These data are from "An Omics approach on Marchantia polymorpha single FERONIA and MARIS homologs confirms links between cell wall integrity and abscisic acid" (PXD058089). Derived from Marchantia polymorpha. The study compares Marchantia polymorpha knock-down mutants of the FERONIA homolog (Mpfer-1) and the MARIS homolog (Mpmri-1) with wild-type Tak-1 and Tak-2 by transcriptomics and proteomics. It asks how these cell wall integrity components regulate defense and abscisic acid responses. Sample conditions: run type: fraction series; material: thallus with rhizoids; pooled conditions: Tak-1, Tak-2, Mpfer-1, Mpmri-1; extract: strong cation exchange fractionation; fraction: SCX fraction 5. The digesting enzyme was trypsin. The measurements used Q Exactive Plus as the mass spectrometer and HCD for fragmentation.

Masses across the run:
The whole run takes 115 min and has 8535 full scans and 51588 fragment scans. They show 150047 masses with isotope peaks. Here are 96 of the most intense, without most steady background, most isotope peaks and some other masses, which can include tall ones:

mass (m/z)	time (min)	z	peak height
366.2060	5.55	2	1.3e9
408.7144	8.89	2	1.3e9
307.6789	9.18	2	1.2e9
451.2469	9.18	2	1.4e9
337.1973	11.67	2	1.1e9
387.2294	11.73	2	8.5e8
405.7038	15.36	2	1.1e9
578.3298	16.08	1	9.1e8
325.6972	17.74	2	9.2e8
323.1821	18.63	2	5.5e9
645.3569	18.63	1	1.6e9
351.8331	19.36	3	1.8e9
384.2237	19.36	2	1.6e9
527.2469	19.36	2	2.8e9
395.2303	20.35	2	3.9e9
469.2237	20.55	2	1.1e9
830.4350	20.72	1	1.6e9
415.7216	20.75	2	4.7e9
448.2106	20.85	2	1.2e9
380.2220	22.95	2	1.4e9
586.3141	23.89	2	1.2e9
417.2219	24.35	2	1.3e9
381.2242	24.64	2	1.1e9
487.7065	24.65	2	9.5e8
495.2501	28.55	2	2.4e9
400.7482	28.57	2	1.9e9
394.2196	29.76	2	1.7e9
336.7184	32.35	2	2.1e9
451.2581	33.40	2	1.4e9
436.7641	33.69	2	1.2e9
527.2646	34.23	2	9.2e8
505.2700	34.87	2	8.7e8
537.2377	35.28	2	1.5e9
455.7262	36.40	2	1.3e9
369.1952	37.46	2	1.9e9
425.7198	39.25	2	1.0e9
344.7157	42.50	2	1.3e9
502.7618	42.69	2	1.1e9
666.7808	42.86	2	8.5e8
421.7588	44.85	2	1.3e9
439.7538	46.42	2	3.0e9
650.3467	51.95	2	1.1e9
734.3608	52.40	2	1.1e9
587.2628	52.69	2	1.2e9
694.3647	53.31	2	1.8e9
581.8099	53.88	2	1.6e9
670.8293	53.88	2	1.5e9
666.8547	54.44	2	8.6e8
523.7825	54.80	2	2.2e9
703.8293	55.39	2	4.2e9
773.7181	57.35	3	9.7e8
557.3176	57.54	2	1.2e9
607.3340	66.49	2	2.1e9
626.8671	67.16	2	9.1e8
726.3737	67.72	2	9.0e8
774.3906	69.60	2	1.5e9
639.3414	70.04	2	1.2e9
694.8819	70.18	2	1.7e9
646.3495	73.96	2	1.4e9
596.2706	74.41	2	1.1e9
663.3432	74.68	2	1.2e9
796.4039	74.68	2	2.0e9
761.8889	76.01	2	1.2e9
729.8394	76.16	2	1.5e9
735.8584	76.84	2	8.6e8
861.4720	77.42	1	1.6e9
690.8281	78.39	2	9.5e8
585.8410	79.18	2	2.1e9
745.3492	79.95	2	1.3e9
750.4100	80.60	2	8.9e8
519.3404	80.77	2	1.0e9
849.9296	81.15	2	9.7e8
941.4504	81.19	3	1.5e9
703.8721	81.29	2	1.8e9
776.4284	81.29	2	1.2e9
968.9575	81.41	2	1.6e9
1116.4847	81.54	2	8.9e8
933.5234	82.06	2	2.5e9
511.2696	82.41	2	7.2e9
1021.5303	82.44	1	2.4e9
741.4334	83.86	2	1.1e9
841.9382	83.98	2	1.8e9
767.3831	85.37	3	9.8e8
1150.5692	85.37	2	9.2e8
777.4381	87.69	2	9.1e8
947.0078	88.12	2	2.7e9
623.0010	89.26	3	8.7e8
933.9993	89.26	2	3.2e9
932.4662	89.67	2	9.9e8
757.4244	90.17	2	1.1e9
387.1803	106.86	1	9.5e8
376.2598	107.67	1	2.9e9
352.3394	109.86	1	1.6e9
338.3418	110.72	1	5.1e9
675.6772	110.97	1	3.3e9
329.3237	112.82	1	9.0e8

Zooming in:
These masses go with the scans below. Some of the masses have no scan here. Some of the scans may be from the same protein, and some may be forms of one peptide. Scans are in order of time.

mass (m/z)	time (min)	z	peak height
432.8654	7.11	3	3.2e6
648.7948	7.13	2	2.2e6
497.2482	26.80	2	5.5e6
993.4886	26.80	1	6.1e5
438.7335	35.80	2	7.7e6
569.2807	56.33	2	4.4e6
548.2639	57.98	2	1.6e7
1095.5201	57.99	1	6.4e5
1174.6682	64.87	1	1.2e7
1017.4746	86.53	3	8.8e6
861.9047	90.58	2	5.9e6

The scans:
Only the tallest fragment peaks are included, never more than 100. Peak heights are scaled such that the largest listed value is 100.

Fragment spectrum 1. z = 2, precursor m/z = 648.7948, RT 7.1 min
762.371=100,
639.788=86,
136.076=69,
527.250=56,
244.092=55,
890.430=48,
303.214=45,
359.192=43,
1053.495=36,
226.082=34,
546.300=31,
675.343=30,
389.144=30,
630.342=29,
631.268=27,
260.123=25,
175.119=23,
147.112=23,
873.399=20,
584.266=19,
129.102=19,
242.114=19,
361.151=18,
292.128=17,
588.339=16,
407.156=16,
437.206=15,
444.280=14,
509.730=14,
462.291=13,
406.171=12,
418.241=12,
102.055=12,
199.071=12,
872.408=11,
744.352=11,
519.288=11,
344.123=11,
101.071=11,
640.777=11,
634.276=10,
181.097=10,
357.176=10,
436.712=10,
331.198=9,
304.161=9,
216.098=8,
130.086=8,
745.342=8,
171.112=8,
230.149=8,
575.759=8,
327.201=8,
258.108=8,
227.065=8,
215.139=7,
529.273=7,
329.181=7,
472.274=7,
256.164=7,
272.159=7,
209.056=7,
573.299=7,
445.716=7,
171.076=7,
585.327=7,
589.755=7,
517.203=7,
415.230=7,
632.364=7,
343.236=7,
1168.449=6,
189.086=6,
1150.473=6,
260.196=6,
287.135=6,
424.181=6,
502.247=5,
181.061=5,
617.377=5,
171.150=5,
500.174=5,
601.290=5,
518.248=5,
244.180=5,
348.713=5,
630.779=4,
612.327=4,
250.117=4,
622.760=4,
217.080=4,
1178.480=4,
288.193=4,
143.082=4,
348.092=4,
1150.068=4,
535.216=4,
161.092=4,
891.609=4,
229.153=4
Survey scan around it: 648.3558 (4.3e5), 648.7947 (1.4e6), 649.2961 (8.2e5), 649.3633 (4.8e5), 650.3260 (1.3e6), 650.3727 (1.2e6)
Sequences that fit:
- ENYQSEQDRK [99%]
From: Succinate dehydrogenase [ubiquinone] iron-sulfur subunit, mitochondrial (AXG93_2278s1690, A0A176WFR5)
Marked peaks: 101.071 is Q immonium | 102.055 is a1 | 129.102 is y1-H2O | 130.086 is y1-NH3 | 136.076 is Y immonium | 147.112 is y1 | 189.086 is internal SE-CO | 199.071 is internal SE-H2O | 216.098 is a2 | 217.080 is internal SE | 226.082 is b2-H2O | 227.065 is b2-NH3 | 244.092 is b2 | 258.108 is internal EQ | 292.128 is internal YQ | 303.214 is y2 | 389.144 is b3-H2O | 406.171 is internal NYQ | 407.156 is b3 | 418.241 is y3 | 436.712 is y7-H2O^2 | 437.206 is y7-NH3^2 | 445.716 is y7^2 | 517.203 is b4-H2O | 518.248 is y8-H2O^2 | 527.250 is y8^2 | 529.273 is y4-NH3 | 535.216 is b4 | 546.300 is y4 | 575.759 is y9-NH3^2 | 584.266 is y9^2 | 639.788 is p-H2O^2 | 675.343 is y5 | 745.342 is y6-NH3 | 762.371 is y6 | 873.399 is y7-NH3 | 890.430 is y7 | 1053.495 is y8 | 1150.473 is b9

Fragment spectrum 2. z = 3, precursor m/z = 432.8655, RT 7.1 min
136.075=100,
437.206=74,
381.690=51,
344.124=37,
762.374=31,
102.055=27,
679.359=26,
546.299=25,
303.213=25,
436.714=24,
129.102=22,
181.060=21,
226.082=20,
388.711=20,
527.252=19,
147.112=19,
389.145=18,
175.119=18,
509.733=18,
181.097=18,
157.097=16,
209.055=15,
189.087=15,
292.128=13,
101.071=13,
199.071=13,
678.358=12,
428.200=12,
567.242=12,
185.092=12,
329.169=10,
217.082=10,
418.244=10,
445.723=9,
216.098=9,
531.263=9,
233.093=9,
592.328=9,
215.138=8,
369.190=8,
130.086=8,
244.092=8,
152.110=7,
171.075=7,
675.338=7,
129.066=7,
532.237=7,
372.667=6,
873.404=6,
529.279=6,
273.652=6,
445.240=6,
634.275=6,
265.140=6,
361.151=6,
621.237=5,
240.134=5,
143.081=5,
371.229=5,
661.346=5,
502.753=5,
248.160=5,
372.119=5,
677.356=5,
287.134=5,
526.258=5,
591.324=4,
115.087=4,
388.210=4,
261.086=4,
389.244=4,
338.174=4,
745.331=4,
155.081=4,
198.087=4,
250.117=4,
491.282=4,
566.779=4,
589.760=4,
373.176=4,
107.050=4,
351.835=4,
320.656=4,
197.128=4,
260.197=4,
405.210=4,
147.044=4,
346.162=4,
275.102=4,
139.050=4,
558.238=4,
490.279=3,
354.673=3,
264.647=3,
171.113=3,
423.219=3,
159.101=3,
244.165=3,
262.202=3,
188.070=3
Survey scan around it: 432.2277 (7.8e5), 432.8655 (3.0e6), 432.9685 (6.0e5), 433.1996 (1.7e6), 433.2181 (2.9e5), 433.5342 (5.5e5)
The same neutral mass as scan 1, at another charge and at about the same time. Recurring here: that scan's y1, y2, y3, y4, y5, y6, y7^2 and y8^2.
Sequences that fit:
- ENYQSEQDRK [99%]
From: Succinate dehydrogenase [ubiquinone] iron-sulfur subunit, mitochondrial (AXG93_2278s1690, A0A176WFR5)
Marked peaks: 101.071 is Q immonium | 102.055 is a1 | 129.102 is y1-H2O | 130.086 is y1-NH3 | 136.075 is Y immonium | 147.112 is y1 | 152.110 is y2^2 | 189.087 is internal SE-CO | 199.071 is internal SE-H2O | 216.098 is a2 | 217.082 is internal SE | 226.082 is b2-H2O | 244.092 is b2 | 264.647 is y4-H2O^2 | 265.140 is y4-NH3^2 | 273.652 is y4^2 | 292.128 is internal YQ | 303.213 is y2 | 329.169 is y5-H2O^2 | 338.174 is y5^2 | 351.835 is y8^3 | 373.176 is y6-NH3^2 | 381.690 is y6^2 | 389.145 is b3-H2O | 418.244 is y3 | 436.714 is y7-H2O^2 | 437.206 is y7-NH3^2 | 445.723 is y7^2 | 527.252 is y8^2 | 546.299 is y4 | 675.338 is y5 | 762.374 is y6 | 873.404 is y7-NH3

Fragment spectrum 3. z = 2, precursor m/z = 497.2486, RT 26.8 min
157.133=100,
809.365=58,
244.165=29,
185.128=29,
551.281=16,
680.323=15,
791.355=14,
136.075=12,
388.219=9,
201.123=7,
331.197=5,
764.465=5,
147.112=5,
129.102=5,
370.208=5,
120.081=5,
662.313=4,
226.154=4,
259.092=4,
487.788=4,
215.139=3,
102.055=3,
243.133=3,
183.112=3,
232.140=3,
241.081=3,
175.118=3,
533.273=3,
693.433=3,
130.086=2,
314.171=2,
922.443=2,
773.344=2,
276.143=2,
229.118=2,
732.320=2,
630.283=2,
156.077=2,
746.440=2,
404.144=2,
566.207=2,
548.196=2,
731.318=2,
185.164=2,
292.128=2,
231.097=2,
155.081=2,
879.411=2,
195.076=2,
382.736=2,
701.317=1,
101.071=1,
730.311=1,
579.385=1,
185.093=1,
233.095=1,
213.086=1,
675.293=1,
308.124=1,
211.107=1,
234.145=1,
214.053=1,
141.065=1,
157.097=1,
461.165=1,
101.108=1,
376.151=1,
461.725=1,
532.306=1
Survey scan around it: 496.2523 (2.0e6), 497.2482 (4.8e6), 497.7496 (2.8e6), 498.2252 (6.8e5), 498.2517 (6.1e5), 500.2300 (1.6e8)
Sequences that fit:
- AIEEYGSPK [99%]
From: Starch synthase, chloroplastic/amyloplastic (AXG93_1864s1130, A0A176WRS2)
Marked peaks: 101.108 is K immonium | 102.055 is E immonium | 129.102 is y1-H2O | 130.086 is y1-NH3 | 136.075 is Y immonium | 147.112 is y1 | 157.097 is internal SP-CO | 157.133 is a2 | 185.093 is internal SP | 185.128 is b2 | 215.139 is internal IE-CO | 226.154 is y2-H2O | 231.097 is internal EE-CO | 241.081 is internal EE-H2O | 243.133 is internal IE | 244.165 is y2 | 259.092 is internal EE | 276.143 is y5^2 | 308.124 is internal YGS | 314.171 is b3 | 331.197 is y3 | 370.208 is y4-H2O | 388.219 is y4 | 461.725 is y8^2 | 533.273 is y5-H2O | 551.281 is y5 | 662.313 is y6-H2O | 680.323 is y6 | 732.320 is b7-H2O | 791.355 is y7-H2O | 809.365 is y7 | 922.443 is y8

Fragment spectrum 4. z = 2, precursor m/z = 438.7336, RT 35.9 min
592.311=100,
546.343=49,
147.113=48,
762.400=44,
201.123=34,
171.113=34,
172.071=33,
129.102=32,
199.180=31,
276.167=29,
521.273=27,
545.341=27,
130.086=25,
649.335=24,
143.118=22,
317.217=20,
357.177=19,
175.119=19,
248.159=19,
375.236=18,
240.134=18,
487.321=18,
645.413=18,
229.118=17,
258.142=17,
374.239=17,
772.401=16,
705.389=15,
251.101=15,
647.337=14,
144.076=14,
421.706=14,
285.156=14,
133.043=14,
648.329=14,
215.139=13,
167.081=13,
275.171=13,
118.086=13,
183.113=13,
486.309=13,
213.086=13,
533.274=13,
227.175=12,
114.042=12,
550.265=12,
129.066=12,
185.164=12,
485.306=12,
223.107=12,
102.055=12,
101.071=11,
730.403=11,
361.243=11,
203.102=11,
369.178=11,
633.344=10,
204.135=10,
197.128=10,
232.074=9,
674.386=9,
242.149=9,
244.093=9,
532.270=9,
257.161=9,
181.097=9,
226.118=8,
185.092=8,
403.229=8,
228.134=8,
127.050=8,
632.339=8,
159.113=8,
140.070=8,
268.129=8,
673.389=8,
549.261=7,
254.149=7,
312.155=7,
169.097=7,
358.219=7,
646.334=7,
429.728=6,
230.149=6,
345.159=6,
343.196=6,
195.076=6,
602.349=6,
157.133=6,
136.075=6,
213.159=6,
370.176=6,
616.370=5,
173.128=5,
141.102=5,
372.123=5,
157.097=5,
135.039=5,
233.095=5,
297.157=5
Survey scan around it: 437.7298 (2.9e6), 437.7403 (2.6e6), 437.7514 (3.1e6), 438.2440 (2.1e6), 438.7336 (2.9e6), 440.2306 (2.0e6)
Sequences that fit:
- NGLAC[Carbamidomethyl]LTK [99%]
From: Succinate dehydrogenase [ubiquinone] iron-sulfur subunit, mitochondrial (AXG93_2278s1690, A0A176WFR5)
Marked peaks: 129.102 is y1-H2O | 130.086 is y1-NH3 | 133.043 is C(cam) immonium | 144.076 is a2 | 147.113 is y1 | 172.071 is b2 | 230.149 is y2-H2O | 242.149 is internal GLA | 248.159 is y2 | 257.161 is a3 | 268.129 is b3-NH3 | 285.156 is b3 | 345.159 is internal LAC[Carbamidomethyl] | 361.243 is y3 | 429.728 is p-H2O^2 | 521.273 is y4 | 592.311 is y5 | 705.389 is y6

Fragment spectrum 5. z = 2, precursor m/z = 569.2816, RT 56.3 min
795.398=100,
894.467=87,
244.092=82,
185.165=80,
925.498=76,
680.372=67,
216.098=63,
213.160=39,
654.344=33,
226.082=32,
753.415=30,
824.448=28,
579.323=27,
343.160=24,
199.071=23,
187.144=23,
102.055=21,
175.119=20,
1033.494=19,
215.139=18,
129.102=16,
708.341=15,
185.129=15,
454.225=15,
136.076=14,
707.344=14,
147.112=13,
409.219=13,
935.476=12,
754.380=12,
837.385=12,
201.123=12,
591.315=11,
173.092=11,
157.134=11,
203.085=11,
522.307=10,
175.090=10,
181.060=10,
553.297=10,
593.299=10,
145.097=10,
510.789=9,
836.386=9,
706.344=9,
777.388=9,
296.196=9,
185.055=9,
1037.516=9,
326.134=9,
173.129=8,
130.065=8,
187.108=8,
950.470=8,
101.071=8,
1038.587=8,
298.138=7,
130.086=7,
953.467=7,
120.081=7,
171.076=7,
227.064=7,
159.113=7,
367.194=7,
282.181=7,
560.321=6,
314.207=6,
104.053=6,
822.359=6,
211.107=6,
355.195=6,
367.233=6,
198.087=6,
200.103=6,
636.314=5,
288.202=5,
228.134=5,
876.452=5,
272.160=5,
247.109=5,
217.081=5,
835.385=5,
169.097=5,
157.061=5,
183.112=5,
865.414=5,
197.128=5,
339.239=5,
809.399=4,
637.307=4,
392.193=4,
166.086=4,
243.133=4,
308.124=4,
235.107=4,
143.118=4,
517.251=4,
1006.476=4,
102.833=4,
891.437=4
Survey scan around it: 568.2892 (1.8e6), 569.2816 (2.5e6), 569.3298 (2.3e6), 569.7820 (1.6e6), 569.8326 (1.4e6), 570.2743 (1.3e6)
Sequences that fit:
- NEVDTGLSFR [99%]
From: Succinate dehydrogenase [ubiquinone] iron-sulfur subunit, mitochondrial (AXG93_2278s1690, A0A176WFR5)
Marked peaks: 102.055 is E immonium | 120.081 is F immonium | 175.119 is y1 | 216.098 is a2 | 226.082 is b2-H2O | 227.064 is b2-NH3 | 244.092 is b2 | 272.160 is internal TGL | 326.134 is b3-NH3 | 343.160 is b3 | 392.193 is y3-NH3 | 409.219 is y3 | 522.307 is y4 | 579.323 is y5 | 680.372 is y6 | 777.388 is y7-H2O | 795.398 is y7 | 876.452 is y8-H2O | 894.467 is y8 | 1006.476 is y9-NH3
Likely co-fragmented peptide: VLTAVTVSGYK, charge 2, m/z 569.33; its peaks: 147.112 is y1 | 213.160 is b2 | 314.207 is b3 | 553.297 is y5 | 654.344 is y6 | 753.415 is y7 | 824.448 is y8 | 925.498 is y9 | 1038.587 is y10

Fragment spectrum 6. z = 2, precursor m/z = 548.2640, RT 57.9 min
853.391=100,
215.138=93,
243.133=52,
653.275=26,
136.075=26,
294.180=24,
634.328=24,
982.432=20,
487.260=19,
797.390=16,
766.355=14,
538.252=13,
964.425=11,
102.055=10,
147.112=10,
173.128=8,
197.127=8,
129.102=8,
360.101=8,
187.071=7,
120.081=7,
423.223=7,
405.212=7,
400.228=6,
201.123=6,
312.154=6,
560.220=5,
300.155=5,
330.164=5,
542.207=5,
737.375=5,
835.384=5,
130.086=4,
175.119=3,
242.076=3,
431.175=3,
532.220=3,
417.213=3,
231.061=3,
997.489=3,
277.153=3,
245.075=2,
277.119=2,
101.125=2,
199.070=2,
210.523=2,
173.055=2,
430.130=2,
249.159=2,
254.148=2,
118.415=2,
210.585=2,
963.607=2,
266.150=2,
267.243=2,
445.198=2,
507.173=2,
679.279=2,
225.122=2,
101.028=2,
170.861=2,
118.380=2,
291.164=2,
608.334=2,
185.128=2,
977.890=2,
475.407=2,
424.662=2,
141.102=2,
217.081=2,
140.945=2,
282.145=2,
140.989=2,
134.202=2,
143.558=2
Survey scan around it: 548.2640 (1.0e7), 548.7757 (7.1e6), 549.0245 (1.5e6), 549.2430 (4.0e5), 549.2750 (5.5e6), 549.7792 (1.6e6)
Sequences that fit:
- LESIDDEFK [99%]
From: Succinate dehydrogenase [ubiquinone] iron-sulfur subunit, mitochondrial (AXG93_2278s1690, A0A176WFR5)
Marked peaks: 102.055 is E immonium | 120.081 is F immonium | 129.102 is y1-H2O | 130.086 is y1-NH3 | 147.112 is y1 | 173.128 is internal SI-CO | 199.070 is internal ES-H2O | 201.123 is internal SI | 215.138 is a2 | 217.081 is internal ES | 225.122 is b2-H2O | 231.061 is internal DD | 243.133 is b2 | 245.075 is internal DE | 277.119 is internal EF | 277.153 is y2-NH3 | 294.180 is y2 | 312.154 is b3-H2O | 330.164 is b3 | 360.101 is internal DDE | 405.212 is y3-H2O | 423.223 is y3 | 431.175 is internal SIDD | 507.173 is internal DDEF | 538.252 is y4 | 653.275 is y5 | 766.355 is y6 | 835.384 is y7-H2O | 853.391 is y7 | 964.425 is y8-H2O | 982.432 is y8

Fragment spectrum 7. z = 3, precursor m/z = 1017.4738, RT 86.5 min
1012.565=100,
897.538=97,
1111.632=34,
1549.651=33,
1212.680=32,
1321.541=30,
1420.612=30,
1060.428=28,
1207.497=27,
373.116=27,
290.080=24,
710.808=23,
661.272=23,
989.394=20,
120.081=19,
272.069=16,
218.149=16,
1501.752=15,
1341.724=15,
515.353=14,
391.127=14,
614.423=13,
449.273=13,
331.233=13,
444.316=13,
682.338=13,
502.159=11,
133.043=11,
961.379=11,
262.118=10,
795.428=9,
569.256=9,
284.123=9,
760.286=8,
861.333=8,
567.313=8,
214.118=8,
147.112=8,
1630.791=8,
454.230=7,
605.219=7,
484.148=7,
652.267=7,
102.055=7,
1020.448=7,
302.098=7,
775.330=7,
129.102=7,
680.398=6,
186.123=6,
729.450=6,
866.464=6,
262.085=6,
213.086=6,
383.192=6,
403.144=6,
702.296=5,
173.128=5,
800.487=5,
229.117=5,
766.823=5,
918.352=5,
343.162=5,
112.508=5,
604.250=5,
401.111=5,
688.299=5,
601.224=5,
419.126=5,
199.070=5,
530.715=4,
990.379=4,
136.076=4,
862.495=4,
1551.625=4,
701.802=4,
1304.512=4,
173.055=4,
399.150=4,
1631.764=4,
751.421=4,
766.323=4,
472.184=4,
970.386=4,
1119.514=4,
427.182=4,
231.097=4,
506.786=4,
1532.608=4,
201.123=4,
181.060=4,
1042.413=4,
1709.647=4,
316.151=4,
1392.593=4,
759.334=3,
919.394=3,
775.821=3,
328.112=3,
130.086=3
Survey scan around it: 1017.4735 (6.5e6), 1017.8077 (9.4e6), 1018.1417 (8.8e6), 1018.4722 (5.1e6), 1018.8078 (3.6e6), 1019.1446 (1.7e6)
Sequences that fit:
- DGETGYHTGAAFNVEC[Carbamidomethyl]ETVDPADVALLAK [99%]
From: Starch synthase, chloroplastic/amyloplastic (AXG93_1864s1130, A0A176WRS2)
Marked peaks: 102.055 is E immonium | 120.081 is F immonium | 129.102 is y1-H2O | 130.086 is y1-NH3 | 133.043 is C(cam) immonium | 136.076 is Y immonium | 147.112 is y1 | 173.055 is b2 | 186.123 is internal NV-CO | 201.123 is y2-NH3 | 213.086 is internal DP | 214.118 is internal NV | 218.149 is y2 | 229.117 is internal VE | 231.097 is internal ET | 262.085 is internal EC[Carbamidomethyl]-CO | 262.118 is internal FN | 272.069 is internal EC[Carbamidomethyl]-H2O | 284.123 is internal DPA | 290.080 is internal EC[Carbamidomethyl] | 302.098 is b3 | 316.151 is internal TVD | 331.233 is y3 | 343.162 is internal NVE | 373.116 is internal C[Carbamidomethyl]ET-H2O | 383.192 is internal VDPA | 391.127 is internal C[Carbamidomethyl]ET | 399.150 is internal DPAD | 403.144 is b4 | 444.316 is y4 | 449.273 is y9^2 | 454.230 is internal PADVA | 506.786 is y10^2 | 515.353 is y5 | 530.715 is b11^2 | 567.313 is internal PADVAL | 604.250 is b12^2 | 605.219 is b6-H2O | 614.423 is y6 | 652.267 is b13-H2O^2 | 661.272 is b13^2 | 701.802 is b14-H2O^2 | 702.296 is b14-NH3^2 | 710.808 is b14^2 | 729.450 is y7 | 760.286 is b7 | 766.323 is b15-H2O^2 | 766.823 is b15-NH3^2 | 775.330 is b15^2 | 800.487 is y8 | 861.333 is b8 | 897.538 is y9 | 918.352 is b9 | 961.379 is b18-H2O^2 | 970.386 is b18^2 | 989.394 is b10 | 1012.565 is y10 | 1042.413 is b11-H2O | 1060.428 is b11 | 1111.632 is y11 | 1207.497 is b12 | 1212.680 is y12 | 1304.512 is b13-NH3 | 1321.541 is b13 | 1341.724 is y13 | 1420.612 is b14 | 1501.752 is y14 | 1549.651 is b15 | 1630.791 is y15

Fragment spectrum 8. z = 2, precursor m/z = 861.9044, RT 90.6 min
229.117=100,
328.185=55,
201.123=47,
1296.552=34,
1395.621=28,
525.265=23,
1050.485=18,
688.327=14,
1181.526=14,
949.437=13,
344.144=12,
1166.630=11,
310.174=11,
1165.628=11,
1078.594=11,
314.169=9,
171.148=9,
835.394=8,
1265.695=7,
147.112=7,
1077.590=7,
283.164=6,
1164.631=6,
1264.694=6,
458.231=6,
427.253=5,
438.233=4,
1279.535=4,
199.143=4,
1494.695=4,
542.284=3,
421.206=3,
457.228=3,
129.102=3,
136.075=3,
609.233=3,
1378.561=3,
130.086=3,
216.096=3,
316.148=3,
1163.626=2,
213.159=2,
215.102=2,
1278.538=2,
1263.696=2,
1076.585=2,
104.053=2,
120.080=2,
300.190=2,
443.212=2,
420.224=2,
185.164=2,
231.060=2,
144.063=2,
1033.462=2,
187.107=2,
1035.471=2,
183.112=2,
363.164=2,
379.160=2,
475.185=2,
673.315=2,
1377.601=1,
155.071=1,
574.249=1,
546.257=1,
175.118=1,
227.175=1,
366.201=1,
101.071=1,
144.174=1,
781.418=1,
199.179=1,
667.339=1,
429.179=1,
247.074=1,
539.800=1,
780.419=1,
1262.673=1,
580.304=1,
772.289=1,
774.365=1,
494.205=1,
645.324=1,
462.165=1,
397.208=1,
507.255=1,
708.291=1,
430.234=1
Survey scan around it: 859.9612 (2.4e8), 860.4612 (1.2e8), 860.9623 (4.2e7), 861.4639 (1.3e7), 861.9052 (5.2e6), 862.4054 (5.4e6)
Sequences that fit:
- DLVVDMTNFYSQYK [99%]
From: Succinate dehydrogenase [ubiquinone] iron-sulfur subunit, mitochondrial (AXG93_2278s1690, A0A176WFR5)
Marked peaks: 101.071 is Q immonium | 104.053 is M immonium | 120.080 is F immonium | 129.102 is y1-H2O | 130.086 is y1-NH3 | 136.075 is Y immonium | 147.112 is y1 | 171.148 is internal VV-CO | 185.164 is internal LV-CO | 187.107 is internal VD-CO | 199.143 is internal VV | 201.123 is a2 | 213.159 is internal LV | 215.102 is internal VD | 216.096 is internal TN | 229.117 is b2 | 247.074 is internal DM | 300.190 is a3 | 310.174 is y2 | 314.169 is internal VVD | 328.185 is b3 | 363.164 is internal TNF | 379.160 is internal YSQ | 420.224 is y3-H2O | 421.206 is y3-NH3 | 427.253 is b4 | 438.233 is y3 | 462.165 is internal DMTN | 494.205 is internal MTNF | 507.255 is y4-H2O | 525.265 is y4 | 542.284 is b5 | 645.324 is a6 | 673.315 is b6 | 688.327 is y5 | 774.365 is b7 | 835.394 is y6 | 949.437 is y7 | 1033.462 is y8-NH3 | 1035.471 is b9 | 1050.485 is y8 | 1181.526 is y9 | 1278.538 is y10-H2O | 1279.535 is y10-NH3 | 1296.552 is y10 | 1377.601 is y11-H2O | 1395.621 is y11 | 1494.695 is y12

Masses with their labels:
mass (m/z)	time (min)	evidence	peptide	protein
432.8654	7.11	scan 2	ENYQSEQDRK	Succinate dehydrogenase [ubiquinone] iron-sulfur subunit, mitochondrial (A0A176WFR5)
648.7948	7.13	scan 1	ENYQSEQDRK	Succinate dehydrogenase [ubiquinone] iron-sulfur subunit, mitochondrial (A0A176WFR5)
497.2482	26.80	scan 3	AIEEYGSPK	Starch synthase, chloroplastic/amyloplastic (A0A176WRS2)
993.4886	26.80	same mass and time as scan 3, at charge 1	AIEEYGSPK	Starch synthase, chloroplastic/amyloplastic (A0A176WRS2)
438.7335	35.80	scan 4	NGLAC[Carbamidomethyl]LTK	Succinate dehydrogenase [ubiquinone] iron-sulfur subunit, mitochondrial (A0A176WFR5)
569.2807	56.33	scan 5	NEVDTGLSFR	Succinate dehydrogenase [ubiquinone] iron-sulfur subunit, mitochondrial (A0A176WFR5)
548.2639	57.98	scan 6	LESIDDEFK	Succinate dehydrogenase [ubiquinone] iron-sulfur subunit, mitochondrial (A0A176WFR5)
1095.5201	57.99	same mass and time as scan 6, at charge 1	LESIDDEFK	Succinate dehydrogenase [ubiquinone] iron-sulfur subunit, mitochondrial (A0A176WFR5)
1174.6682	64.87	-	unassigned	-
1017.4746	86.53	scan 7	DGETGYHTGAAFNVEC[Carbamidomethyl]ETVDPADVALLAK	Starch synthase, chloroplastic/amyloplastic (A0A176WRS2)
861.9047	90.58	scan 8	DLVVDMTNFYSQYK	Succinate dehydrogenase [ubiquinone] iron-sulfur subunit, mitochondrial (A0A176WFR5)

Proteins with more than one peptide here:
- Scans 1, 2, 4, 5, 6 and 8: 5 peptides of Succinate dehydrogenase [ubiquinone] iron-sulfur subunit, mitochondrial (AXG93_2278s1690, A0A176WFR5). These scans cover residues 104-113, 132-139, 161-174, 192-201 and 254-262 of its 296 residues.
- Scans 3 and 7: 2 peptides of Starch synthase, chloroplastic/amyloplastic (AXG93_1864s1130, A0A176WRS2). These scans cover residues 522-550 and 555-563 of its 617 residues.